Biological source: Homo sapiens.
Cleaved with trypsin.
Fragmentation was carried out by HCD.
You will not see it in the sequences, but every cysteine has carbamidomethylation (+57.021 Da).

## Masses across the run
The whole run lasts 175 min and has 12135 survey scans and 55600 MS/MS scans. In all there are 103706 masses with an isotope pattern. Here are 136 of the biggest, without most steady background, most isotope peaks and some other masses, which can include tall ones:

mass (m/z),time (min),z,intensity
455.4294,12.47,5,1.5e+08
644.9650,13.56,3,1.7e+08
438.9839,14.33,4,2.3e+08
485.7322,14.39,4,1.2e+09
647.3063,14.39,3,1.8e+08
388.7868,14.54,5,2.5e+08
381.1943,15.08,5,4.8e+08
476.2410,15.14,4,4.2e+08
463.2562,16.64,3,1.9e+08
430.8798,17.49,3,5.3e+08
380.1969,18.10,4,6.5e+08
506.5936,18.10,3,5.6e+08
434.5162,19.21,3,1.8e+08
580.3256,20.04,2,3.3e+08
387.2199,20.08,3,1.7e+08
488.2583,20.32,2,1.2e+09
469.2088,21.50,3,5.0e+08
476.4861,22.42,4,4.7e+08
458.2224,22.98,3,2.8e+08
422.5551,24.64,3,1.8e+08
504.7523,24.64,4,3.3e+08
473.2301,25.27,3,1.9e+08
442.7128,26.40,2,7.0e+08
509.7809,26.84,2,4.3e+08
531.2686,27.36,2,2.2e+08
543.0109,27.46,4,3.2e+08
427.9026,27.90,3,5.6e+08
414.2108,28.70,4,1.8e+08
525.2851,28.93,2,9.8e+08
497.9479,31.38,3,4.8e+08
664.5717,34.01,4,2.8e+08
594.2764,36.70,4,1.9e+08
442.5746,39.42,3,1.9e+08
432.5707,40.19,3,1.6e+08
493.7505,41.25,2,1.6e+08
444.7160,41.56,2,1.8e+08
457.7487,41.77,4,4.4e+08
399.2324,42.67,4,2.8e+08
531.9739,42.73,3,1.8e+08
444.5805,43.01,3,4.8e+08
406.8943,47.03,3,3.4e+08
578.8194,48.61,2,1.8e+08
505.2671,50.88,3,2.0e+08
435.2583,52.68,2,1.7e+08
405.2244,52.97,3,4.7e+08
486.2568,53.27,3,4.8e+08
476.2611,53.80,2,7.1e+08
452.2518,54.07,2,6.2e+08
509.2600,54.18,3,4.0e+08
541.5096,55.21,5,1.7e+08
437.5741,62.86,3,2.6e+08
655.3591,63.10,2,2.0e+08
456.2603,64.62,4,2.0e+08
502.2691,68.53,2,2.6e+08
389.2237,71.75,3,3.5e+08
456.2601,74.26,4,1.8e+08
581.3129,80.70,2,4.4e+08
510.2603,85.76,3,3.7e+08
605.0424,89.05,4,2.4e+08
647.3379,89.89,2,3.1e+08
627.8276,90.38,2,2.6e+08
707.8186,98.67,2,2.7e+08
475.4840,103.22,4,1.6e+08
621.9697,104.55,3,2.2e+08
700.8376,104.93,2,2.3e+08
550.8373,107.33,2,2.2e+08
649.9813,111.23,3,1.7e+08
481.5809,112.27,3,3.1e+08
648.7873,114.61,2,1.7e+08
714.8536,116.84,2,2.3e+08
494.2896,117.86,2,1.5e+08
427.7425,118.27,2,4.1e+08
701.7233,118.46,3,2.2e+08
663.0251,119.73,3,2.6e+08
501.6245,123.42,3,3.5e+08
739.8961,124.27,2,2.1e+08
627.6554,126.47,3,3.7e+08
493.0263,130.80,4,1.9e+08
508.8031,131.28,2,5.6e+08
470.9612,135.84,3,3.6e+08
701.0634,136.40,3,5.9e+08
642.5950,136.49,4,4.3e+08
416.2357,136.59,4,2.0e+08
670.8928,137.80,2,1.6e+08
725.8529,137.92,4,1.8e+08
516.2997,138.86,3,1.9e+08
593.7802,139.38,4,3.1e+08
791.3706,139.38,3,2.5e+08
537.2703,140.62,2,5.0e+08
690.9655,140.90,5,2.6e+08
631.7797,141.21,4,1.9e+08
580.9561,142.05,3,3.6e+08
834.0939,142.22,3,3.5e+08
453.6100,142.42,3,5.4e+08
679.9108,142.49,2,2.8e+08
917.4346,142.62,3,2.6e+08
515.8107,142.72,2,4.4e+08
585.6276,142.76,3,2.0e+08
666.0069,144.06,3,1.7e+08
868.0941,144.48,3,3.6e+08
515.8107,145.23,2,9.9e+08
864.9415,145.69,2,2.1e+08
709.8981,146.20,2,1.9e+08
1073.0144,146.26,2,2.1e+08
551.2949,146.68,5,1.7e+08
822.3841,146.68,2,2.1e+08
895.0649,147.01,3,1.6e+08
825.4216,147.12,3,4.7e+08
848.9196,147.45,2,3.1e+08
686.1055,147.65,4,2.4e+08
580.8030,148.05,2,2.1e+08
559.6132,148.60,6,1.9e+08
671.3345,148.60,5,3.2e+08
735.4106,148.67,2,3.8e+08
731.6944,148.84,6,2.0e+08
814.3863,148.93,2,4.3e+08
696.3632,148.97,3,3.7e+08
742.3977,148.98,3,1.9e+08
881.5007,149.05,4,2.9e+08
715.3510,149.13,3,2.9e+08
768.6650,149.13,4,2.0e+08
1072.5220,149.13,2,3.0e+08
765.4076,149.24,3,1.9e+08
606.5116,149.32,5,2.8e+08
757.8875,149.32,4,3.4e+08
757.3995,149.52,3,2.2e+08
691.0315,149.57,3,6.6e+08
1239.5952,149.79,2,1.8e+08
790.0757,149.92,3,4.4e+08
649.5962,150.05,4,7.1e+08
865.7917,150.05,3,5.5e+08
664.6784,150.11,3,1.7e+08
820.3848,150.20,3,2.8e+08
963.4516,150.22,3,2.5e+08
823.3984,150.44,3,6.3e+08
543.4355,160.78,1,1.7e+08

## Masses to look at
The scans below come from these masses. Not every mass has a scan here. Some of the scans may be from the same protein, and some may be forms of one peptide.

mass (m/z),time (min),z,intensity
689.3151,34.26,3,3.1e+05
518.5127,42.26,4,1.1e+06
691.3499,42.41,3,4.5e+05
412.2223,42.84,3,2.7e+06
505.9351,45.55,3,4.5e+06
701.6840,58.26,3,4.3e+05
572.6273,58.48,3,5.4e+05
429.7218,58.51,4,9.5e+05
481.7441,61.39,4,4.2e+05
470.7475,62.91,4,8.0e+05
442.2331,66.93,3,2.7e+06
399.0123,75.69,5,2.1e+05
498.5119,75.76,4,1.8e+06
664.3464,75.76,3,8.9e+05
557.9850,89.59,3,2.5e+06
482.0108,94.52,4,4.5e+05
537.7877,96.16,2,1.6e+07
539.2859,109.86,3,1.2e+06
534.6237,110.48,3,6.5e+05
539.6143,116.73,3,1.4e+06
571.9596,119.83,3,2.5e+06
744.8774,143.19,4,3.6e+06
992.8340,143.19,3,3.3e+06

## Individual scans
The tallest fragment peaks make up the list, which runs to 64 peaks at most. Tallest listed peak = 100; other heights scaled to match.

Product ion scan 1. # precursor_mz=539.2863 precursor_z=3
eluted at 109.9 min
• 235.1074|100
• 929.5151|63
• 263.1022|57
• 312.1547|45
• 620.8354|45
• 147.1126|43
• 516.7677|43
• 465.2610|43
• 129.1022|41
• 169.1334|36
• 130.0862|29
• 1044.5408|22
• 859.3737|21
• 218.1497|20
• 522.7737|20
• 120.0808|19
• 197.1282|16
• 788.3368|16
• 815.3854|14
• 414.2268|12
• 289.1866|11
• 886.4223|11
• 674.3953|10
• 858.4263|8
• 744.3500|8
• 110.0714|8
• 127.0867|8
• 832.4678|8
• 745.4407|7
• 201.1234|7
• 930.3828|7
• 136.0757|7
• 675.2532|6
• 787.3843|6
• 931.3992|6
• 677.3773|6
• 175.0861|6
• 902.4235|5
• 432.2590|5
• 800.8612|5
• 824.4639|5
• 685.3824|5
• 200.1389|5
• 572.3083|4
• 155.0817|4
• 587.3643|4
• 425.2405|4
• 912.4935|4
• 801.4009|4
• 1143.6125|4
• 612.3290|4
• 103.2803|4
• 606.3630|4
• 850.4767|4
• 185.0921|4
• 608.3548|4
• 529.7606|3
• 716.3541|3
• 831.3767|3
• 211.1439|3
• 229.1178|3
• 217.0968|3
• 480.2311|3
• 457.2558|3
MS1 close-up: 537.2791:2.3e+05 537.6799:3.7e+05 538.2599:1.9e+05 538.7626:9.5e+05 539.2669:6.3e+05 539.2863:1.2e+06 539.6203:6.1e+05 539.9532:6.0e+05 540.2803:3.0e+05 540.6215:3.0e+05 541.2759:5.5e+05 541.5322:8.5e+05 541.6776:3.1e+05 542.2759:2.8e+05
Labelled peaks:
m/z 120.0808: F immonium
m/z 129.1022: y(1)-H2O
m/z 130.0862: y(1)-NH3
m/z 147.1126: y(1)
m/z 169.1334: int. PV-CO
m/z 185.0921: int. PS
m/z 197.1282: int. PV
m/z 200.1389: y(3)-NH3 2+
m/z 211.1439: int. LP
m/z 235.1074: a(2)
m/z 263.1022: b(2)
m/z 312.1547: int. PVD
m/z 414.2268: y(12) 3+
m/z 425.2405: int. LPVD
m/z 465.2610: y(9) 2+
m/z 522.7737: y(10) 2+
m/z 572.3083: b(5)
m/z 587.3643: y(5)
m/z 612.3290: y(12)-NH3 2+
m/z 620.8354: y(12) 2+
m/z 674.3953: y(6)
m/z 677.3773: y(13) 2+
m/z 832.4678: y(8)
m/z 912.4935: y(9)-NH3
m/z 929.5151: y(9)
m/z 1044.5408: y(10)
m/z 1143.6125: y(11)
Interpretation: DFLPVDPSASNGRIK
Conf.: confident
Also possible: -
Source protein: Receptor-type tyrosine-protein phosphatase S (PTPRS, Q13332)

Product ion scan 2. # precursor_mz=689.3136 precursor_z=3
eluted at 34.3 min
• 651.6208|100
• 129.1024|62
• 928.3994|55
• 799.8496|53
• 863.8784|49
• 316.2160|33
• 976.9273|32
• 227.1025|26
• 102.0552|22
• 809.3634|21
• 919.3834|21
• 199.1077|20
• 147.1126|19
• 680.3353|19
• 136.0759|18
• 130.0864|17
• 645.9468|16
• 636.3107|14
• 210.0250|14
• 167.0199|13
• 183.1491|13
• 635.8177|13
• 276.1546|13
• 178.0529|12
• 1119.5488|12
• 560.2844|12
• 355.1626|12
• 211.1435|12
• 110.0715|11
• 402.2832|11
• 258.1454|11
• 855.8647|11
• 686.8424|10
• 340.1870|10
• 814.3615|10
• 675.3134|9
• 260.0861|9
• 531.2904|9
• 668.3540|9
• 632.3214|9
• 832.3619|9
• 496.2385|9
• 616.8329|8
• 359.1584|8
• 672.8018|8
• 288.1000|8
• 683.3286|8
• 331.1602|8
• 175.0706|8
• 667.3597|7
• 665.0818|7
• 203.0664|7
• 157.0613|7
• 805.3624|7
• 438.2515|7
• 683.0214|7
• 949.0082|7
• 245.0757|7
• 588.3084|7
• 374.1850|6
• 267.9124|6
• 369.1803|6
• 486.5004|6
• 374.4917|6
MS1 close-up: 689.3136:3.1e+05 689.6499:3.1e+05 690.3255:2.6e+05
Labelled peaks:
m/z 102.0552: E immonium
m/z 129.1024: y(1)-H2O
m/z 130.0864: y(1)-NH3
m/z 136.0759: Y immonium
m/z 147.1126: y(1)
m/z 183.1491: a(2)
m/z 211.1435: b(2)
m/z 258.1454: y(2)-H2O
m/z 276.1546: y(2)
m/z 340.1870: b(3)
m/z 355.1626: int. PEQ
m/z 496.2385: y(4)
m/z 651.6208: y(18) 3+
m/z 672.8018: b(13) 2+
m/z 799.8496: y(15) 2+
m/z 805.3624: b(16)-H2O 2+
m/z 809.3634: y(7)
m/z 814.3615: b(16) 2+
m/z 863.8784: y(16) 2+
m/z 928.3994: y(17) 2+
m/z 976.9273: y(18) 2+
Interpretation: LPEQGSSSRAEDSPEGYEK
Conf.: confident
Also possible: -
Source protein: Receptor-type tyrosine-protein phosphatase-like N (PTPRN, Q16849)

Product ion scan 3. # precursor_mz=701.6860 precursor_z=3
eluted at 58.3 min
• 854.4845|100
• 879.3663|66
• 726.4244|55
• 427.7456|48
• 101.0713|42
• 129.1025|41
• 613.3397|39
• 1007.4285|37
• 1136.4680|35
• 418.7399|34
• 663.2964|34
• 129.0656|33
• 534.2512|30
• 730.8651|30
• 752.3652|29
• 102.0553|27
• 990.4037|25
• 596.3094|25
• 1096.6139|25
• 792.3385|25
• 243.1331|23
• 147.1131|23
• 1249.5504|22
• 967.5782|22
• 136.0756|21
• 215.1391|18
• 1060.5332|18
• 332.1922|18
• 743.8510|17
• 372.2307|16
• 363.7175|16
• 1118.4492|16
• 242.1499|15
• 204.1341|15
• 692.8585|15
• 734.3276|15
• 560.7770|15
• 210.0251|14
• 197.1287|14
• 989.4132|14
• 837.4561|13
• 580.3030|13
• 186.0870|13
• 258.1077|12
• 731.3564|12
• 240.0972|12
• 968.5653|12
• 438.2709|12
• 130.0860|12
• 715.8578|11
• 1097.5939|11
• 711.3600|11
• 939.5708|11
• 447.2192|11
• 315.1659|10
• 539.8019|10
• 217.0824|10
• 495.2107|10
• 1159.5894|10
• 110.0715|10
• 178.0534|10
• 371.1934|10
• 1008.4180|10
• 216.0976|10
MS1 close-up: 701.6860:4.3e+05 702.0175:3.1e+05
Labelled peaks:
m/z 101.0713: a(1)
m/z 102.0553: E immonium
m/z 129.0656: int. GA
m/z 129.1025: y(1)-H2O
m/z 130.0860: y(1)-NH3
m/z 147.1131: y(1)
m/z 186.0870: int. QG
m/z 204.1341: y(2)
m/z 215.1391: int. IE-CO
m/z 216.0976: int. QS
m/z 217.0824: int. SE
m/z 240.0972: int. EQ-H2O
m/z 242.1499: b(2)
m/z 243.1331: int. IE
m/z 258.1077: int. EQ
m/z 315.1659: y(3)-NH3
m/z 332.1922: y(3)
m/z 363.7175: b(7) 2+
m/z 371.1934: int. QIE
m/z 418.7399: b(8)-H2O 2+
m/z 427.7456: b(8) 2+
m/z 447.2192: y(4)
m/z 495.2107: y(9)-H2O 2+
m/z 534.2512: y(5)
m/z 539.8019: b(10)-H2O 2+
m/z 596.3094: b(6)-NH3
m/z 613.3397: b(6)
m/z 663.2964: y(6)
m/z 726.4244: b(7)
m/z 792.3385: y(7)
m/z 837.4561: b(8)-NH3
m/z 854.4845: b(8)
m/z 879.3663: y(8)
m/z 989.4132: y(9)-H2O
m/z 990.4037: y(9)-NH3
m/z 1007.4285: y(9)
m/z 1096.6139: b(10)
m/z 1118.4492: y(10)-H2O
m/z 1136.4680: y(10)
m/z 1249.5504: y(11)
Interpretation: QLRSGALQIEQSEESDQGK
Conf.: probable
Also possible: -
Source protein: a variant or close relative of Receptor-type tyrosine-protein phosphatase S (PTPRS, Q13332)

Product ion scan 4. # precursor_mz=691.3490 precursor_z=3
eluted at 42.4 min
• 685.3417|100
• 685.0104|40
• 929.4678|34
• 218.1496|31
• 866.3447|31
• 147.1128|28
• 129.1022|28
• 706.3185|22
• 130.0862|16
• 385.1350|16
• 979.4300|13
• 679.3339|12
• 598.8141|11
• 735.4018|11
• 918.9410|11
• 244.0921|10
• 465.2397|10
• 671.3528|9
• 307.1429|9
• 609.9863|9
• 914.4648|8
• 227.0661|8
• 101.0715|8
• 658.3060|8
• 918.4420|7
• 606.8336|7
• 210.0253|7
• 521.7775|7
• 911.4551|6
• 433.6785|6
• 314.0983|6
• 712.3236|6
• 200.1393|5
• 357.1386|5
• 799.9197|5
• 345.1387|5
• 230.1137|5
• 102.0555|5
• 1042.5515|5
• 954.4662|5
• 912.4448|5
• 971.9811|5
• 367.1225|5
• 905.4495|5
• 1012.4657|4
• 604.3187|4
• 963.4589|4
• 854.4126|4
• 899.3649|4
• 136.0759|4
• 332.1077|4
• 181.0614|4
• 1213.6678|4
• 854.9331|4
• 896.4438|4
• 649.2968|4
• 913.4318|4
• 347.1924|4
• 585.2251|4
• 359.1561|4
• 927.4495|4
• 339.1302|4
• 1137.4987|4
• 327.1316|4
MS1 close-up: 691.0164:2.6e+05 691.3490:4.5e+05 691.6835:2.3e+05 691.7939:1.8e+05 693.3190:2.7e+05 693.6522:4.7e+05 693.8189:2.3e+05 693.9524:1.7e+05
Labelled peaks:
m/z 101.0715: a(1)
m/z 102.0555: E immonium
m/z 129.1022: y(1)-H2O
m/z 130.0862: y(1)-NH3
m/z 147.1128: y(1)
m/z 200.1393: y(2)-H2O
m/z 218.1496: y(2)
m/z 227.0661: b(2)-NH3
m/z 230.1137: int. TQ
m/z 244.0921: b(2)
m/z 327.1316: b(3)-H2O
m/z 345.1387: b(3)
m/z 347.1924: y(3)
m/z 359.1561: int. TQE
m/z 465.2397: y(8) 2+
m/z 521.7775: y(9) 2+
m/z 606.8336: y(11) 2+
m/z 609.9863: y(16) 3+
m/z 671.3528: y(12) 2+
m/z 685.0104: precursor-H2O 3+
m/z 685.3417: precursor-NH3 3+
m/z 712.3236: b(6)-H2O
m/z 735.4018: y(13) 2+
m/z 799.9197: y(14) 2+
m/z 854.4126: b(15)-NH3 2+
m/z 899.3649: b(8)-NH3
m/z 911.4551: y(8)-H2O
m/z 912.4448: y(8)-NH3
m/z 914.4648: y(16) 2+
m/z 918.4420: b(16)-H2O 2+
m/z 918.9410: b(16)-NH3 2+
m/z 927.4495: b(16) 2+
m/z 929.4678: y(8)
m/z 971.9811: y(17) 2+
m/z 1012.4657: b(9)-NH3
m/z 1042.5515: y(9)
Interpretation: QDTQEKEGILPERAEEAK via the M+1 peak
Conf.: confident
Also possible: -
Source protein: Alpha-endosulfine (ENSA, O43768)

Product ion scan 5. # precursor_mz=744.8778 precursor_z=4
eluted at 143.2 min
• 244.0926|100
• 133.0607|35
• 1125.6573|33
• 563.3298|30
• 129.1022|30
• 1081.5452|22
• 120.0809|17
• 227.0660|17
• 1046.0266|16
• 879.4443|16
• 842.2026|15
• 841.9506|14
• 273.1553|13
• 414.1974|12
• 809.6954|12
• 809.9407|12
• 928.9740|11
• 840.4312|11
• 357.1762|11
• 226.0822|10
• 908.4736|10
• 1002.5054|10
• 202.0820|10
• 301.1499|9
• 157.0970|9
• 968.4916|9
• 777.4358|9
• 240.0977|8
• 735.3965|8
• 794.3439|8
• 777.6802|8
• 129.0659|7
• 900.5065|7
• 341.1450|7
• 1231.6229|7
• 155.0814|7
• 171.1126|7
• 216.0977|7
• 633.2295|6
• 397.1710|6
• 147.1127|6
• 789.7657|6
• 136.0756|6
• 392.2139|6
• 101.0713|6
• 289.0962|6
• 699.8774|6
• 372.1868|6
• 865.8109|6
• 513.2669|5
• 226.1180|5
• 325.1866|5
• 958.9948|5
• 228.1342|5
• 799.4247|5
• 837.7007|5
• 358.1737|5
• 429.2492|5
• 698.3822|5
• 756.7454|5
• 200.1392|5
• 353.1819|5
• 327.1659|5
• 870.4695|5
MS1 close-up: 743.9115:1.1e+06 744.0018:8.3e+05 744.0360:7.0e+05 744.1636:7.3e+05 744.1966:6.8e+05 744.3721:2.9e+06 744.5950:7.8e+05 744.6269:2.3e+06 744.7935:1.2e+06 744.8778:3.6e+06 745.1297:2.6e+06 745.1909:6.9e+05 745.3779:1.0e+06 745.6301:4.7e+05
Labelled peaks:
m/z 101.0713: Q immonium
m/z 120.0809: F immonium
m/z 129.1022: y(1)-H2O
m/z 147.1127: y(1)
m/z 157.0970: int. GV
m/z 171.1126: int. IG
m/z 202.0820: int. SGG
m/z 216.0977: a(2)
m/z 226.0822: b(2)-H2O
m/z 227.0660: b(2)-NH3
m/z 228.1342: int. GVA
m/z 244.0926: b(2)
m/z 289.0962: int. CQ
m/z 301.1499: int. QAT
m/z 357.1762: b(3)
m/z 358.1737: int. QATG
m/z 397.1710: b(4)-NH3
m/z 414.1974: b(4)
m/z 513.2669: b(5)
m/z 563.3298: y(9) 2+
m/z 699.8774: y(12) 2+
m/z 735.3965: y(13) 2+
m/z 799.4247: y(14) 2+
m/z 879.4443: y(15) 2+
m/z 900.5065: y(7)
m/z 928.9740: y(16) 2+
m/z 1002.5054: y(17) 2+
m/z 1046.0266: y(18) 2+
m/z 1081.5452: y(19) 2+
m/z 1125.6573: y(9)
m/z 1231.6229: y(23) 2+
Interpretation: DQIGVSGGVASFVCQATGDPKPRVTWNK via the M+2 peak
Conf.: confident
Also possible: -
Source protein: Receptor-type tyrosine-protein phosphatase S (PTPRS, Q13332)

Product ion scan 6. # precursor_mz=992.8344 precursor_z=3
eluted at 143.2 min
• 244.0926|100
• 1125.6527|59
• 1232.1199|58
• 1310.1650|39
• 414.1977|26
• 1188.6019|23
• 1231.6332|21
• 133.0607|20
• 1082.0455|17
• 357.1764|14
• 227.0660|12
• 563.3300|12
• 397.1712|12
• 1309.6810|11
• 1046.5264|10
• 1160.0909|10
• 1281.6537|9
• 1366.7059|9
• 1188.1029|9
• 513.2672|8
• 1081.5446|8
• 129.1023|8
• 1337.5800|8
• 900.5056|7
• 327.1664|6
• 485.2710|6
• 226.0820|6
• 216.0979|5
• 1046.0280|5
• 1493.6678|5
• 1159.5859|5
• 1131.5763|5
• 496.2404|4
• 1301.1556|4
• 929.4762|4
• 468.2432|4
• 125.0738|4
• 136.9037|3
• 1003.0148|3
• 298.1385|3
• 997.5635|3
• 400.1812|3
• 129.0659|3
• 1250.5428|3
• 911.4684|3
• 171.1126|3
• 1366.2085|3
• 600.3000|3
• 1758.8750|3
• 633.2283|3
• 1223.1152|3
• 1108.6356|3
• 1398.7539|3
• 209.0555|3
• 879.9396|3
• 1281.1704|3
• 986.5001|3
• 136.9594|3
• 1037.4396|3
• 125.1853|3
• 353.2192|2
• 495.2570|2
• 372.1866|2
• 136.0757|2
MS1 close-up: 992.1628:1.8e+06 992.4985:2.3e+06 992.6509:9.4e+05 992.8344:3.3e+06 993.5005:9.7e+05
Labelled peaks:
m/z 129.1023: y(1)-H2O
m/z 171.1126: int. IG
m/z 216.0979: a(2)
m/z 226.0820: b(2)-H2O
m/z 227.0660: b(2)-NH3
m/z 244.0926: b(2)
m/z 357.1764: b(3)
m/z 397.1712: b(4)-NH3
m/z 414.1977: b(4)
m/z 495.2570: b(5)-H2O
m/z 496.2404: b(5)-NH3
m/z 513.2672: b(5)
m/z 563.3300: y(9) 2+
m/z 600.3000: b(6)
m/z 879.9396: y(15) 2+
m/z 900.5056: y(7)
m/z 911.4684: y(26) 3+
m/z 929.4762: y(16) 2+
m/z 986.5001: precursor-H2O 3+
m/z 1003.0148: y(17) 2+
m/z 1046.5264: y(18) 2+
m/z 1082.0455: y(19) 2+
m/z 1108.6356: y(9)-NH3
m/z 1125.6527: y(9)
m/z 1131.5763: y(20) 2+
m/z 1160.0909: y(21) 2+
m/z 1188.6019: y(22) 2+
m/z 1223.1152: y(23)-H2O 2+
m/z 1232.1199: y(23) 2+
m/z 1281.6537: y(24) 2+
m/z 1301.1556: y(25)-H2O 2+
m/z 1310.1650: y(25) 2+
m/z 1366.7059: y(26) 2+
m/z 1398.7539: y(12)
m/z 1758.8750: y(15)
Interpretation: DQIGVSGGVASFVCQ[Deamidated]ATGDPKPRVTWNK via the M+1 peak
Conf.: probable
Also possible: -
Source protein: Receptor-type tyrosine-protein phosphatase S (PTPRS, Q13332)

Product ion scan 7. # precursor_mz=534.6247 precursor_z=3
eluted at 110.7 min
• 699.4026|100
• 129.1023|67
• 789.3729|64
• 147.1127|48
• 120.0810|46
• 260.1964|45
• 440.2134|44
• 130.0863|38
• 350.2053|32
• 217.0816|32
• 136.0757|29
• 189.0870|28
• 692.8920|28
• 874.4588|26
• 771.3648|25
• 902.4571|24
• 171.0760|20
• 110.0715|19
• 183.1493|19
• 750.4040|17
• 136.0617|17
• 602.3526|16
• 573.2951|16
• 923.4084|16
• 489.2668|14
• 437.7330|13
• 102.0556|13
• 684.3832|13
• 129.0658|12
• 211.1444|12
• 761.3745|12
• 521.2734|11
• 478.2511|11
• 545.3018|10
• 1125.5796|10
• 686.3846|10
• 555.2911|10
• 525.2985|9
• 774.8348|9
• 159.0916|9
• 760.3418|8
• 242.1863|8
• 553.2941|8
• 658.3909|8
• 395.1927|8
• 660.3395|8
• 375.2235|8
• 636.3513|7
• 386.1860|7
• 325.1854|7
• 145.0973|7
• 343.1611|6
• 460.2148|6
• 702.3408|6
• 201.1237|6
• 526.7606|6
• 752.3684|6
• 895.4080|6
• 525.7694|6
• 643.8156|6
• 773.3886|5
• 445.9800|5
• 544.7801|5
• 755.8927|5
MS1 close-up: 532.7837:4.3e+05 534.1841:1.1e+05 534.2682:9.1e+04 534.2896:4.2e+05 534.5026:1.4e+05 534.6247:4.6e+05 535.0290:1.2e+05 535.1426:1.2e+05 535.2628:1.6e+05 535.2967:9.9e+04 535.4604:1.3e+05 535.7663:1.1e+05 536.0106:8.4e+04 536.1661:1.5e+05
Labelled peaks:
m/z 102.0556: E immonium
m/z 129.1023: y(1)-H2O
m/z 130.0863: y(1)-NH3
m/z 147.1127: y(1)
m/z 183.1493: int. IP-CO
m/z 189.0870: a(2)
m/z 201.1237: int. LS
m/z 211.1444: int. IP
m/z 217.0816: b(2)
m/z 242.1863: y(2)-H2O
m/z 260.1964: y(2)
m/z 325.1854: int. PLN
m/z 343.1611: b(6)-NH3 2+
m/z 350.2053: y(6) 2+
m/z 375.2235: y(3)
m/z 386.1860: b(7)-H2O 2+
m/z 395.1927: b(7) 2+
m/z 440.2134: int. PLND
m/z 460.2148: int. SRES
m/z 489.2668: y(4)
m/z 545.3018: a(5)
m/z 553.2941: int. PLNDL
m/z 555.2911: b(5)-H2O
m/z 573.2951: b(5)
m/z 602.3526: y(5)
m/z 636.3513: y(11) 2+
m/z 684.3832: y(12)-NH3 2+
m/z 692.8920: y(12) 2+
m/z 699.4026: y(6)
m/z 702.3408: b(6)
m/z 750.4040: y(13) 2+
m/z 761.3745: a(7)
m/z 771.3648: b(7)-H2O
m/z 789.3729: b(7)
m/z 874.4588: a(8)
m/z 902.4571: b(8)
Interpretation: TDLSRESIPLNDLK via the M+1 peak
Conf.: confident
Also possible: -
Source protein: TBC domain-containing protein kinase-like protein (TBCK, Q8TEA7)

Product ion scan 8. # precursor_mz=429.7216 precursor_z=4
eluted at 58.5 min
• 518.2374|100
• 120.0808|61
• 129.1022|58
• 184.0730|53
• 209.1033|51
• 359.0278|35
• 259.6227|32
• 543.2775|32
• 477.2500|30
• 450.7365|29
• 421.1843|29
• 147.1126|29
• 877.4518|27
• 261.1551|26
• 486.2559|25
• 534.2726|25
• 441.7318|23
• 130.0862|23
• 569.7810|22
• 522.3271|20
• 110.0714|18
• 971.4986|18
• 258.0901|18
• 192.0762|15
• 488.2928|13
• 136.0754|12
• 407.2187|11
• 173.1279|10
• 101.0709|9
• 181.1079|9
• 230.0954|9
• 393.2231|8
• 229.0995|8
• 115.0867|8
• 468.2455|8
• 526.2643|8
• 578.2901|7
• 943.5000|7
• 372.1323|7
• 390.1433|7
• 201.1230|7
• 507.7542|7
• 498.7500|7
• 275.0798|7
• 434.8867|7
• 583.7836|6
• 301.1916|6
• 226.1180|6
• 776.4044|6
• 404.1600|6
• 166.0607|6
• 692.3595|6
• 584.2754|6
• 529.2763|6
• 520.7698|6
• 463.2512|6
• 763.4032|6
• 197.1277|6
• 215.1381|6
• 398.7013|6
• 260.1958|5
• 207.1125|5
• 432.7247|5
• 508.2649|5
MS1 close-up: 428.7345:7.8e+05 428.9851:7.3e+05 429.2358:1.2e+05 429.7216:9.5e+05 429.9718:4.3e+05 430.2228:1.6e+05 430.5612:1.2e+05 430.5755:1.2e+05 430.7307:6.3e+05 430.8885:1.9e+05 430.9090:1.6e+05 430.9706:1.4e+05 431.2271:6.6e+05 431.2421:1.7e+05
Labelled peaks:
m/z 110.0714: H immonium
m/z 120.0808: F immonium
m/z 129.1022: y(1)-H2O
m/z 130.0862: y(1)-NH3
m/z 147.1126: y(1)
m/z 173.1279: int. IS-CO
m/z 181.1079: a(2)
m/z 201.1230: int. IS
m/z 209.1033: b(2)
m/z 230.0954: int. PC-CO
m/z 258.0901: int. PC
m/z 259.6227: y(4) 2+
m/z 261.1551: y(2)
m/z 275.0798: int. CN
m/z 372.1323: int. PCN
m/z 404.1600: y(3)-NH3
m/z 407.2187: b(7) 2+
m/z 421.1843: y(3)
m/z 441.7318: b(8)-H2O 2+
m/z 450.7365: b(8) 2+
m/z 477.2500: b(9)-H2O 2+
m/z 486.2559: b(9) 2+
m/z 518.2374: y(4)
m/z 534.2726: b(10)-H2O 2+
m/z 543.2775: b(10) 2+
m/z 971.4986: b(9)
Interpretation: AHTSRFISANLPCNK
Conf.: confident
Also possible: -
Source protein: Receptor-type tyrosine-protein phosphatase S (PTPRS, Q13332) (or a close relative)

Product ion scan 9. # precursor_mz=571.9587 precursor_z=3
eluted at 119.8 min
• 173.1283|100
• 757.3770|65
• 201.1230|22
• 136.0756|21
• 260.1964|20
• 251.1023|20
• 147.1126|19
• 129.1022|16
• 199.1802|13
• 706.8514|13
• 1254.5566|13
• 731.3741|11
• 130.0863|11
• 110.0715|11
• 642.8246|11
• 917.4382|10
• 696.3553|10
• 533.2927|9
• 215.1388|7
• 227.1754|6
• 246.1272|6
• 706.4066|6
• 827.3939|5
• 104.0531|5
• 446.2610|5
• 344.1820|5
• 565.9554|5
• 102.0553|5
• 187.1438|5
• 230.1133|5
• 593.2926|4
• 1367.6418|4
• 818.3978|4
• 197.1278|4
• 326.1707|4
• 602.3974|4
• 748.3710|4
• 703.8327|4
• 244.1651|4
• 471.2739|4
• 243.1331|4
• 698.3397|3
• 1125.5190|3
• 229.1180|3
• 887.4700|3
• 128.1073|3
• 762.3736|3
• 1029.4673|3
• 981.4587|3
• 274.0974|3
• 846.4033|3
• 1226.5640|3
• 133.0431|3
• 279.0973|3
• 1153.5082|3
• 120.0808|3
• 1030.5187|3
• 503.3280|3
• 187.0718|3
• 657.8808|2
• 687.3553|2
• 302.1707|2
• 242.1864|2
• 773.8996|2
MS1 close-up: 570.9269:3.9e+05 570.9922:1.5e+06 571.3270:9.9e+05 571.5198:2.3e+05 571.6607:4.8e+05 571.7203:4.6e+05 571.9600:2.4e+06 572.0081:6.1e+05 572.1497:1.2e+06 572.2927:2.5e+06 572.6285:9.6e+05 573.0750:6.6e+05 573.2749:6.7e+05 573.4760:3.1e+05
Labelled peaks:
m/z 102.0553: E immonium
m/z 104.0531: M immonium
m/z 129.1022: y(1)-H2O
m/z 130.0863: y(1)-NH3
m/z 136.0756: Y immonium
m/z 147.1126: y(1)
m/z 173.1283: a(2)
m/z 187.0718: int. GE
m/z 187.1438: int. LT-CO
m/z 197.1278: int. LT-H2O
m/z 201.1230: b(2)
m/z 215.1388: int. LT
m/z 230.1133: int. TQ
m/z 242.1864: y(2)-H2O
m/z 243.1331: int. EL
m/z 251.1023: int. YS
m/z 260.1964: y(2)
m/z 302.1707: b(3)
m/z 446.2610: y(4)
m/z 533.2927: y(5)
m/z 565.9554: precursor-H2O 3+
m/z 593.2926: y(10) 2+
m/z 642.8246: y(11) 2+
m/z 696.3553: y(6)
m/z 698.3397: y(12)-NH3 2+
m/z 706.8514: y(12) 2+
m/z 748.3710: y(13)-H2O 2+
m/z 757.3770: y(13) 2+
m/z 827.3939: y(7)
m/z 887.4700: b(8)
m/z 1029.4673: y(9)
Interpretation: SLTQVRAMMYSGELK
Conf.: confident
Also possible: -
Source protein: Inosine-5'-monophosphate dehydrogenase 2 (IMPDH2, P12268)

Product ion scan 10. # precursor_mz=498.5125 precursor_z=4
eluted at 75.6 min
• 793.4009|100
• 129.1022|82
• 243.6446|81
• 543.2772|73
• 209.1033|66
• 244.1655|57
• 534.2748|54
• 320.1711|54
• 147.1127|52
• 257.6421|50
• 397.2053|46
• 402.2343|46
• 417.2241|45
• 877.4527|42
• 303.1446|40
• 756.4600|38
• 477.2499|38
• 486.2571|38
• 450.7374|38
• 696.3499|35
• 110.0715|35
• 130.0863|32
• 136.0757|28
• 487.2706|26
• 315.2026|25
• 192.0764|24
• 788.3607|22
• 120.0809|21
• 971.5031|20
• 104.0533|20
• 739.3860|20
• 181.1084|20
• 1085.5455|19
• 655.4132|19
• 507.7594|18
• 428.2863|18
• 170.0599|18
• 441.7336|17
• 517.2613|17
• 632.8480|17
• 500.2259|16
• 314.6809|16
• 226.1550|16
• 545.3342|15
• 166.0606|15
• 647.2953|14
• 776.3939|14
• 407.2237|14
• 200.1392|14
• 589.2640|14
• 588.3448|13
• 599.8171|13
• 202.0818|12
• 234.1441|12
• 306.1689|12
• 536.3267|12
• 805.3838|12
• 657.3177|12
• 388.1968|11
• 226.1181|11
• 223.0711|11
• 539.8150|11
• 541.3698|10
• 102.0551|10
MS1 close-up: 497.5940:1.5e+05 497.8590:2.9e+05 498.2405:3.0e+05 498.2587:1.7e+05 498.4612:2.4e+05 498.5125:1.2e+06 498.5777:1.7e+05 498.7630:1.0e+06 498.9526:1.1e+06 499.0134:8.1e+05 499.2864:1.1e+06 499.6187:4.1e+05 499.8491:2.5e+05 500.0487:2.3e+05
Compared with scan 8, the neutral mass is about 275.16 Da heavier. The peaks in common include that scan's b(2), b(7) 2+, b(8) 2+, b(9), b(9) 2+, b(10) 2+ and y(1). Moved by the same mass, divided by the ion's charge: that scan's y(3) to 696.3499 (y(5) here), y(4) to 793.4009 (y(6) here), y(4) 2+ to 397.2053 (y(6) 2+ here).
Labelled peaks:
m/z 110.0715: H immonium
m/z 120.0809: F immonium
m/z 129.1022: y(1)-H2O
m/z 130.0863: y(1)-NH3
m/z 147.1127: y(1)
m/z 181.1084: a(2)
m/z 209.1033: b(2)
m/z 397.2053: y(6) 2+
m/z 407.2237: b(7) 2+
m/z 441.7336: b(8)-H2O 2+
m/z 450.7374: b(8) 2+
m/z 477.2499: b(9)-H2O 2+
m/z 486.2571: b(9) 2+
m/z 500.2259: int. PCNK
m/z 534.2748: b(10)-H2O 2+
m/z 543.2772: b(10) 2+
m/z 599.8171: b(11) 2+
m/z 647.2953: int. PCNKF
m/z 696.3499: y(5)
m/z 793.4009: y(6)
m/z 971.5031: b(9)
m/z 1085.5455: b(10)
Interpretation: AHTSRFISANLPCNKFK
Conf.: confident
Also possible: -
Source protein: Receptor-type tyrosine-protein phosphatase S (PTPRS, Q13332) (or a close relative)
Probably mixed in: YRPPPQTNLLAPK/3 at m/z 498.95, with y(2) 244.1655, y(3) 315.2026, b(2) 320.1711, b(3) 417.2241, y(4) 428.2863, y(5) 541.3698, y(6) 655.4132, b(6) 739.3860, y(7) 756.4600

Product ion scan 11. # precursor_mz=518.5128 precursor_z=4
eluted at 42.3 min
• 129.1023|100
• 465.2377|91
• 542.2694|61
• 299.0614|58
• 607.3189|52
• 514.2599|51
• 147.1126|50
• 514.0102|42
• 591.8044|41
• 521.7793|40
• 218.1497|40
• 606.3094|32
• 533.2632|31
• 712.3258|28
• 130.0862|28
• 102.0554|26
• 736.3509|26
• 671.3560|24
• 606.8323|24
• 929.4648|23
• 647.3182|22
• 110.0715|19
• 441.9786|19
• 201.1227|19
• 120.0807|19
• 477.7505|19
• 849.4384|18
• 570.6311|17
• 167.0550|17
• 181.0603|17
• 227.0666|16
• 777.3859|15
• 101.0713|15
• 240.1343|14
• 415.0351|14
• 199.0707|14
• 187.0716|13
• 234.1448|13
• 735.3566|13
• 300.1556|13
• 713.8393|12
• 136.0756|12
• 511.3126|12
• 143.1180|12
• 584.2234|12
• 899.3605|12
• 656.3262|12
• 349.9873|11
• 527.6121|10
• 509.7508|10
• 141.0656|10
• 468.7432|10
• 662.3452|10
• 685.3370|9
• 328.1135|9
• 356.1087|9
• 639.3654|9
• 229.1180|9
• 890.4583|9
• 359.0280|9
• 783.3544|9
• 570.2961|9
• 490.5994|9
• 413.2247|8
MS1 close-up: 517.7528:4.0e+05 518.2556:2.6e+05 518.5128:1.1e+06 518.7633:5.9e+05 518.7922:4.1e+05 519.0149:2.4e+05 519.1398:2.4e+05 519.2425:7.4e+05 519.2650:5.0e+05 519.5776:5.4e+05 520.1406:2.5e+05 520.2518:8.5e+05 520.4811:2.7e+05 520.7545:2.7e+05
Labelled peaks:
m/z 101.0713: a(1)
m/z 102.0554: E immonium
m/z 129.1023: y(1)-H2O
m/z 130.0862: y(1)-NH3
m/z 147.1126: y(1)
m/z 201.1227: y(2)-NH3
m/z 218.1497: y(2)
m/z 227.0666: b(2)-NH3
m/z 300.1556: int. EGI
m/z 328.1135: b(3)-NH3
m/z 465.2377: y(8) 2+
m/z 490.5994: y(13) 3+
m/z 514.0102: precursor-H2O 4+
m/z 514.2599: precursor-NH3 4+
m/z 521.7793: y(9) 2+
m/z 606.8323: y(11) 2+
m/z 662.3452: y(12)-H2O 2+
m/z 671.3560: y(12) 2+
m/z 712.3258: b(6)-H2O
m/z 929.4648: y(8)
Interpretation: QDTQEKEGILPERAEEAK
Conf.: probable
Also possible: -
Source protein: Alpha-endosulfine (ENSA, O43768)

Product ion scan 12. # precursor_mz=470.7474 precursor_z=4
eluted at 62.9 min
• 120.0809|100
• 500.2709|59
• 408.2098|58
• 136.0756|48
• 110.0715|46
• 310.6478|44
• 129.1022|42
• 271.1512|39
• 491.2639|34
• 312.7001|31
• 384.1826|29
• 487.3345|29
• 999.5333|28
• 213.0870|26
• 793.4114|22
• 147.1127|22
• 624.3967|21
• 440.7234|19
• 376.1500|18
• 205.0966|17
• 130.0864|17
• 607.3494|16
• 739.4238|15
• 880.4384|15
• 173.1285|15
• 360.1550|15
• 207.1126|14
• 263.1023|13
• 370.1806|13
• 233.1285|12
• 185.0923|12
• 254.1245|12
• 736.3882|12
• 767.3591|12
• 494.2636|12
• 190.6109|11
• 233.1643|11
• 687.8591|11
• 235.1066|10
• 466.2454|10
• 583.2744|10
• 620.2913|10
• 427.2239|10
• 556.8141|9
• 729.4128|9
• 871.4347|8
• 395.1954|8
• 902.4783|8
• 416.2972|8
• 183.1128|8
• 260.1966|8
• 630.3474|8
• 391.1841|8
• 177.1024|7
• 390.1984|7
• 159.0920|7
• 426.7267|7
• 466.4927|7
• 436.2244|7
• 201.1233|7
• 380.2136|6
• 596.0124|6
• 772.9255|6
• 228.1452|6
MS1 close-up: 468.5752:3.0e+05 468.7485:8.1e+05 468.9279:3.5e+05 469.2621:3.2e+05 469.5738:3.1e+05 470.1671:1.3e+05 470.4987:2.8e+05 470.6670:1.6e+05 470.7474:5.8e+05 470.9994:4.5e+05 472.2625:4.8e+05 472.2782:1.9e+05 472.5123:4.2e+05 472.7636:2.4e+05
Labelled peaks:
m/z 110.0715: H immonium
m/z 120.0809: F immonium
m/z 129.1022: y(1)-H2O
m/z 130.0864: y(1)-NH3
m/z 136.0756: Y immonium
m/z 147.1127: y(1)
m/z 185.0923: int. PD-CO
m/z 213.0870: int. PD
m/z 228.1452: int. AR
m/z 235.1066: int. DF-CO
m/z 254.1245: b(2)-NH3
m/z 260.1966: y(2)
m/z 263.1023: int. DF
m/z 271.1512: b(2)
m/z 310.6478: b(5) 2+
m/z 312.7001: y(5) 2+
m/z 360.1550: int. PDF
m/z 376.1500: int. PYD
m/z 380.2136: a(3)
m/z 384.1826: b(6) 2+
m/z 390.1984: b(3)-H2O
m/z 391.1841: b(3)-NH3
m/z 408.2098: b(3)
m/z 416.2972: y(3)
m/z 440.7234: b(7) 2+
m/z 466.2454: precursor-NH3 4+
m/z 466.4927: precursor-NH3 4+ 13C
m/z 487.3345: y(4)
m/z 491.2639: y(12) 3+
m/z 500.2709: y(8) 2+
m/z 556.8141: y(9) 2+
m/z 620.2913: b(5)
m/z 624.3967: y(5)
m/z 630.3474: y(10) 2+
m/z 687.8591: y(11) 2+
m/z 736.3882: y(12) 2+
m/z 739.4238: y(6)
m/z 767.3591: b(6)
m/z 880.4384: b(7)
m/z 902.4783: y(7)
m/z 999.5333: y(8)
Interpretation: NRHPDFLPYDHARIK via the M+1 peak
Conf.: confident
Also possible: -
Source protein: Receptor-type tyrosine-protein phosphatase-like N (PTPRN, Q16849)

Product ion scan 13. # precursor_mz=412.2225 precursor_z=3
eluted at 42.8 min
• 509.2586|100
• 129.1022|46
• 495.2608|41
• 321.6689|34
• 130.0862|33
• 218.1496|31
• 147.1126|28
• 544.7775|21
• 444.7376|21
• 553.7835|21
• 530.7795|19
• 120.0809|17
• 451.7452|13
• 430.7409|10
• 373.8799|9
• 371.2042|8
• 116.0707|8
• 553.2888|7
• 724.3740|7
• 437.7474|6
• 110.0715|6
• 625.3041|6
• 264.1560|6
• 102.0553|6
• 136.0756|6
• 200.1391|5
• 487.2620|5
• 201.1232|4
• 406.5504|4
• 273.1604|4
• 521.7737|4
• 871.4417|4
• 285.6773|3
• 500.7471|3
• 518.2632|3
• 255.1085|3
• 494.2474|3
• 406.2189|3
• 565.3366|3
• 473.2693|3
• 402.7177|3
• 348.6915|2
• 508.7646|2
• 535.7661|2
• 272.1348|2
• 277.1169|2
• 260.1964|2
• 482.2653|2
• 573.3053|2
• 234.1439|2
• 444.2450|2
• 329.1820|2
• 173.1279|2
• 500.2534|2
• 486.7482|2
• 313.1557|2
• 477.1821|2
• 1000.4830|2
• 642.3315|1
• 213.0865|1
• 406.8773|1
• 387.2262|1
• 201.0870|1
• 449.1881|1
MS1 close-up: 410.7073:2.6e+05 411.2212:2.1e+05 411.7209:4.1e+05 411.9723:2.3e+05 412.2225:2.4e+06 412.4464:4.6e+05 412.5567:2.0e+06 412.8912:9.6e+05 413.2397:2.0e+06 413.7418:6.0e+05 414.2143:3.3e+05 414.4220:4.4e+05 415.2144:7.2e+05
Labelled peaks:
m/z 102.0553: E immonium
m/z 120.0809: F immonium
m/z 129.1022: y(1)-H2O
m/z 130.0862: y(1)-NH3
m/z 147.1126: y(1)
m/z 200.1391: y(2)-H2O
m/z 201.0870: int. EA
m/z 201.1232: y(2)-NH3
m/z 218.1496: y(2)
m/z 255.1085: b(2)-NH3
m/z 264.1560: b(4) 2+
m/z 272.1348: b(2)
m/z 277.1169: int. FE
m/z 313.1557: b(5)-NH3 2+
m/z 321.6689: b(5) 2+
m/z 329.1820: y(3)-H2O
m/z 371.2042: b(3)
m/z 373.8799: y(9) 3+
m/z 406.2189: precursor-H2O 3+
m/z 406.5504: precursor-NH3 3+
m/z 444.7376: b(7) 2+
m/z 482.2653: y(8) 2+
m/z 500.2534: b(8)-H2O 2+
m/z 500.7471: b(8)-NH3 2+
m/z 509.2586: b(8) 2+
m/z 544.7775: b(9) 2+
m/z 625.3041: b(5)-NH3
m/z 642.3315: b(5)
m/z 724.3740: b(6)-NH3
m/z 871.4417: b(7)-NH3
m/z 1000.4830: b(8)-NH3
Interpretation: DRVRDVFEAK
Conf.: confident
Also possible: -
Source protein: Inosine-5'-monophosphate dehydrogenase 2 (IMPDH2, P12268)

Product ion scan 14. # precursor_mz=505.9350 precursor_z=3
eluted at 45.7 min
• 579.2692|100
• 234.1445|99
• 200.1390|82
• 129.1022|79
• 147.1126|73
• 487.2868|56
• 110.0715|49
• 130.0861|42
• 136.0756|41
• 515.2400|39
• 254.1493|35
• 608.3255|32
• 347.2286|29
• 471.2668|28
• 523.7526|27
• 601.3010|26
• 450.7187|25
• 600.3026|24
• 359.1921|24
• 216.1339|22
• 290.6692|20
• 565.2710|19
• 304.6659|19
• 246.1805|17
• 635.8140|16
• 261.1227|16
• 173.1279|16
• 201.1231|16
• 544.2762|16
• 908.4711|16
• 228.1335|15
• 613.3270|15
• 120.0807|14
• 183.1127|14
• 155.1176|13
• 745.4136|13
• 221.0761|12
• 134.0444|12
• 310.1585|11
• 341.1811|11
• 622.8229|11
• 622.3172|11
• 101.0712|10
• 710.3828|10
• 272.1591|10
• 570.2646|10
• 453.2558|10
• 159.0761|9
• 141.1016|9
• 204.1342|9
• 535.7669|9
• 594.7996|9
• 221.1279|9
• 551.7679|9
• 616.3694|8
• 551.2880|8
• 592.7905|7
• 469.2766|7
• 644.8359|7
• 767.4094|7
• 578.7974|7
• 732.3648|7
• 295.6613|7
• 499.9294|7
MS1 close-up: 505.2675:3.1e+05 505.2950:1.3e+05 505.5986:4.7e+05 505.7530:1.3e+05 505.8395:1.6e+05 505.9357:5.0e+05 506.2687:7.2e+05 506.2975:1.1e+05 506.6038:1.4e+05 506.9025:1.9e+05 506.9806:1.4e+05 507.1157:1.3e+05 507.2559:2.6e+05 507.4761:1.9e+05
Labelled peaks:
m/z 101.0712: Q immonium
m/z 110.0715: H immonium
m/z 129.1022: y(1)-H2O
m/z 130.0861: y(1)-NH3
m/z 136.0756: Y immonium
m/z 147.1126: y(1)
m/z 246.1805: y(2)
m/z 295.6613: b(5)-H2O 2+
m/z 304.6659: b(5) 2+
m/z 450.7187: b(7) 2+
m/z 453.2558: b(4)-H2O
m/z 471.2668: b(4)
m/z 499.9294: precursor-H2O 3+
m/z 515.2400: b(8) 2+
m/z 570.2646: b(9)-H2O 2+
m/z 579.2692: b(9) 2+
m/z 608.3255: b(5)
m/z 616.3694: y(5)
m/z 635.8140: b(10) 2+
m/z 745.4136: y(6)
m/z 908.4711: y(7)
Interpretation: RNISHYEEQLVK
Conf.: confident
Also possible: -
Source protein: cAMP-dependent protein kinase type II-alpha regulatory subunit (PRKAR2A, P13861)

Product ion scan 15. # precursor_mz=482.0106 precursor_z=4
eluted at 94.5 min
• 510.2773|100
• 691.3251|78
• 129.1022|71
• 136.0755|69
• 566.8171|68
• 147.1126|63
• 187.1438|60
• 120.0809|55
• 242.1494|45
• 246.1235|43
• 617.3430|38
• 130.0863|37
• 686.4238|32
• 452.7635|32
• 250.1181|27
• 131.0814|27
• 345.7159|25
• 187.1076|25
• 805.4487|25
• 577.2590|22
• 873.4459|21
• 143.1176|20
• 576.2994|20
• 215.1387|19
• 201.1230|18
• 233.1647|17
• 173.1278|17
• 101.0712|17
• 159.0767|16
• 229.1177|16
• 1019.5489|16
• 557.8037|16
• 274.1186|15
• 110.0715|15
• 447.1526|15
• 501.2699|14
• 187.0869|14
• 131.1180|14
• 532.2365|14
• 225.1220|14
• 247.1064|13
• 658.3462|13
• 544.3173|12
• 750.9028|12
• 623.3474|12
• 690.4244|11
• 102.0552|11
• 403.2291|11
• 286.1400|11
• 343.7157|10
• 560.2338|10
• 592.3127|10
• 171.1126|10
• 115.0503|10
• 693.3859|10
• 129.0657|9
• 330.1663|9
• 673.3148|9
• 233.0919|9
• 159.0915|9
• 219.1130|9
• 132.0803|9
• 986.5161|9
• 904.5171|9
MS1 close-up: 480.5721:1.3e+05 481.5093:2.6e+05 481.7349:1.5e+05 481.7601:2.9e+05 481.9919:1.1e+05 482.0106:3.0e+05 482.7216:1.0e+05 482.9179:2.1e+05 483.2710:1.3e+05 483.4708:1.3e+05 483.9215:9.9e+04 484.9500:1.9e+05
Labelled peaks:
m/z 101.0712: Q immonium
m/z 129.1022: y(1)-H2O
m/z 130.0863: y(1)-NH3
m/z 136.0755: Y immonium
m/z 143.1176: int. GL-CO
m/z 147.1126: y(1)
m/z 171.1126: int. GL
m/z 187.1438: int. LT-CO
m/z 201.1230: int. LD-CO
m/z 215.1387: int. LT
m/z 225.1220: b(2)-NH3
m/z 229.1177: int. LD
m/z 242.1494: b(2)
m/z 286.1400: int. N[Deamidated]GL
m/z 330.1663: int. TLD
m/z 345.7159: y(6) 2+
m/z 403.2291: y(7) 2+
m/z 452.7635: y(8) 2+
m/z 501.2699: y(9)-H2O 2+
m/z 510.2773: y(9) 2+
m/z 560.2338: b(5)-NH3
m/z 566.8171: y(10) 2+
m/z 577.2590: b(5)
m/z 617.3430: y(11) 2+
m/z 673.3148: b(6)-NH3
m/z 690.4244: y(6)
m/z 693.3859: y(13)-H2O 2+
m/z 750.9028: y(14)-H2O 2+
m/z 805.4487: y(7)
m/z 904.5171: y(8)
m/z 1019.5489: y(9)
Interpretation: IQYN[Deamidated]GLTLDVDGRTTKK via the M+2 peak
Conf.: probable
Also possible: -
Source protein: Receptor-type tyrosine-protein phosphatase S (PTPRS, Q13332)

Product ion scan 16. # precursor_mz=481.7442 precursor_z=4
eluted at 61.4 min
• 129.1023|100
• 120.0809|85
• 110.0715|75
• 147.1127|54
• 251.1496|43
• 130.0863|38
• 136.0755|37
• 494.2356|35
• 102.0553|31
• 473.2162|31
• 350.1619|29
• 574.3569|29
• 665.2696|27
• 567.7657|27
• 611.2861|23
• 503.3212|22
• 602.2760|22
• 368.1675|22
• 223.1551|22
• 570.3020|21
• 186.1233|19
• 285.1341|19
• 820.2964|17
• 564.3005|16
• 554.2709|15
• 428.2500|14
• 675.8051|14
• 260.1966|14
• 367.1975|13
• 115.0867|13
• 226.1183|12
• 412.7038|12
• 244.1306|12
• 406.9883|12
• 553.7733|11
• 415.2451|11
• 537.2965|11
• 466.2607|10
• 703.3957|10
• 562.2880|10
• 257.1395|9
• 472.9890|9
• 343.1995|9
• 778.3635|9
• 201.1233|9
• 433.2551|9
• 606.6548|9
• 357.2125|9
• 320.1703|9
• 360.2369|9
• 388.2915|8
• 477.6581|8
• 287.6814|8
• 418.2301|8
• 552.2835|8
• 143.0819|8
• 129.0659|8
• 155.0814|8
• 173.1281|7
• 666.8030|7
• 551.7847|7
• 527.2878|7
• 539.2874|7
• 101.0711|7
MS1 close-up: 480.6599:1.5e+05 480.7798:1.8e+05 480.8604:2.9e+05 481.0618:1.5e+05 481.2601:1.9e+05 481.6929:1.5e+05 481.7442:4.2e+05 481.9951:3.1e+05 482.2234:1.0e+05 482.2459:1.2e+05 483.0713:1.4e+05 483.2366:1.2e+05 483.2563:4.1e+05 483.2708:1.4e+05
Labelled peaks:
m/z 101.0711: Q immonium
m/z 102.0553: E immonium
m/z 110.0715: H immonium
m/z 120.0809: F immonium
m/z 129.1023: y(1)-H2O
m/z 130.0863: y(1)-NH3
m/z 136.0755: Y immonium
m/z 147.1127: y(1)
m/z 173.1281: int. LS-CO
m/z 201.1233: int. LS
m/z 223.1551: a(2)
m/z 244.1306: int. DK
m/z 251.1496: b(2)
m/z 260.1966: y(2)
m/z 287.6814: y(5) 2+
m/z 320.1703: b(3)-H2O
m/z 343.1995: y(6)-H2O 2+
m/z 357.2125: int. DKI
m/z 388.2915: y(3)
m/z 412.7038: b(7) 2+
m/z 428.2500: int. ADKI
m/z 494.2356: b(8) 2+
m/z 503.3212: y(4)
m/z 554.2709: int. RYFS
m/z 567.7657: b(9) 2+
m/z 574.3569: y(5)
m/z 602.2760: b(10)-H2O 2+
m/z 611.2861: b(10) 2+
m/z 666.8030: b(11)-H2O 2+
m/z 675.8051: b(11) 2+
m/z 703.3957: y(6)
Interpretation: HLSSQN[Deamidated]RYFSEADKIK
Conf.: likely
Also possible: HLSSQ[Deamidated]NRYFSEADKIK (unlikely)
Localization is not certain.
Source protein: Inosine-5'-monophosphate dehydrogenase 2 (IMPDH2, P12268)

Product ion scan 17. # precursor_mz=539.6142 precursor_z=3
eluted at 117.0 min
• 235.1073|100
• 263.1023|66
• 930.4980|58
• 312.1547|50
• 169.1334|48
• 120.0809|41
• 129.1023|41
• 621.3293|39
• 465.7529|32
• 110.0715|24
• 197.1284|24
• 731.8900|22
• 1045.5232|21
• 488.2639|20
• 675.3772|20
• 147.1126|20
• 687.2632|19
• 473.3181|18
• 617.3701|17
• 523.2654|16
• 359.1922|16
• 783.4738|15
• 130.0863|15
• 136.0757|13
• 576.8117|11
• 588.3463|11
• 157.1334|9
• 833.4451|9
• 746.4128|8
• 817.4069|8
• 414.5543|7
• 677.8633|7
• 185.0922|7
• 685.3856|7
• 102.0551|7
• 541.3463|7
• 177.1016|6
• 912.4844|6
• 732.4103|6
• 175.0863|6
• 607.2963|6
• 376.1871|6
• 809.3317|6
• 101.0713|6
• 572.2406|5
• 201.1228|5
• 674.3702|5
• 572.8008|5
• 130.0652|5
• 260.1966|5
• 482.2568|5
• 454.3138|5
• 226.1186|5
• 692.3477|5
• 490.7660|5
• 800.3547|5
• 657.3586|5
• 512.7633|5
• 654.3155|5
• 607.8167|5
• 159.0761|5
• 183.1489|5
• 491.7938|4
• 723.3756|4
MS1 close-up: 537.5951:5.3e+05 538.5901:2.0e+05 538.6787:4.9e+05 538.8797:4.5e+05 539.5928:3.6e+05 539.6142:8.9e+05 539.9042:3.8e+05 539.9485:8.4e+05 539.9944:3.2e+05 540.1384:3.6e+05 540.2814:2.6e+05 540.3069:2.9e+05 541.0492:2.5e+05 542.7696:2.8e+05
Relative to scan 1, this peptide measures about 0.98 Da heavier. Recurring here: scan 1's b(2) and y(1). Moved by the same mass, divided by the ion's charge: scan 1's y(5) to 588.3463, y(6) to 675.3772, y(8) to 833.4451, y(9) to 930.4980, y(9) 2+ to 465.7529.
Labelled peaks:
m/z 120.0809: F immonium
m/z 129.1023: y(1)-H2O
m/z 130.0863: y(1)-NH3
m/z 147.1126: y(1)
m/z 159.0761: int. SA
m/z 169.1334: int. PV-CO
m/z 185.0922: int. PS
m/z 197.1284: int. PV
m/z 235.1073: a(2)
m/z 260.1966: y(2)
m/z 263.1023: b(2)
m/z 312.1547: int. PVD
m/z 376.1871: b(3)
m/z 414.5543: y(12) 3+
m/z 465.7529: y(9) 2+
m/z 473.3181: y(4)
m/z 523.2654: y(10) 2+
m/z 572.8008: y(11) 2+
m/z 588.3463: y(5)
m/z 621.3293: y(12) 2+
m/z 675.3772: y(6)
m/z 677.8633: y(13) 2+
m/z 746.4128: y(7)
m/z 833.4451: y(8)
m/z 912.4844: y(9)-H2O
m/z 930.4980: y(9)
m/z 1045.5232: y(10)
Interpretation: DFLPVDPSASN[Deamidated]GRIK
Conf.: confident
Also possible: -
Source protein: Receptor-type tyrosine-protein phosphatase S (PTPRS, Q13332)

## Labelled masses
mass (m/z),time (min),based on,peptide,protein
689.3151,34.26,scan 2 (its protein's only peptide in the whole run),LPEQGSSSRAEDSPEGYEK,PTPRN (rests on one peptide)
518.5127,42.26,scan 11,QDTQEKEGILPERAEEAK,ENSA
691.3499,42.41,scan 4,QDTQEKEGILPERAEEAK via the M+1 peak,ENSA
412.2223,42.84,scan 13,DRVRDVFEAK,IMPDH2
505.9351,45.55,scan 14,RNISHYEEQLVK,PRKAR2A
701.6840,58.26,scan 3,QLRSGALQIEQSEESDQGK,a variant or close relative of PTPRS
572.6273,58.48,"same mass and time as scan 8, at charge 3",AHTSRFISANLPCNK,PTPRS (or a close relative)
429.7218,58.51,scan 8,AHTSRFISANLPCNK,PTPRS (or a close relative)
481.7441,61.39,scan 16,HLSSQN[Deamidated]RYFSEADKIK (site uncertain),IMPDH2
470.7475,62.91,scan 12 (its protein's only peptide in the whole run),NRHPDFLPYDHARIK via the M+1 peak,PTPRN (rests on one peptide)
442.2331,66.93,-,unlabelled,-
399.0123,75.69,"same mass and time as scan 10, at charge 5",AHTSRFISANLPCNKFK,PTPRS (or a close relative)
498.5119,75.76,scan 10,AHTSRFISANLPCNKFK,PTPRS (or a close relative)
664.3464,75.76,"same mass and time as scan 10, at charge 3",AHTSRFISANLPCNKFK,PTPRS (or a close relative)
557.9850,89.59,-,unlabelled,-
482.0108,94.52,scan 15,IQYN[Deamidated]GLTLDVDGRTTKK via the M+2 peak,PTPRS
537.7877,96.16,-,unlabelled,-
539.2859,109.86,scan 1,DFLPVDPSASNGRIK,PTPRS
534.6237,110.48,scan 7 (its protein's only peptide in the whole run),TDLSRESIPLNDLK via the M+1 peak,TBCK (rests on one peptide)
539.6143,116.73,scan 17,DFLPVDPSASN[Deamidated]GRIK,PTPRS
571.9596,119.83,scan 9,SLTQVRAMMYSGELK,IMPDH2
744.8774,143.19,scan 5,DQIGVSGGVASFVCQATGDPKPRVTWNK via the M+2 peak,PTPRS
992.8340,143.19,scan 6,DQIGVSGGVASFVCQ[Deamidated]ATGDPKPRVTWNK via the M+1 peak,PTPRS

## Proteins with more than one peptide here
- Scans 1, 3, 5, 6, 8, 10, 15 and 17: 6 peptides of Receptor-type tyrosine-protein phosphatase S (PTPRS, Q13332) or of its close relatives.
- Scans 2 and 12: 2 peptides of Receptor-type tyrosine-protein phosphatase-like N (PTPRN, Q16849). These scans cover residues 296-314 and 738-752 of its 979 residues.
- Scans 9, 13 and 16: 3 peptides of Inosine-5'-monophosphate dehydrogenase 2 (IMPDH2, P12268). These scans cover residues 125-134, 423-438 and 475-489 of its 514 residues.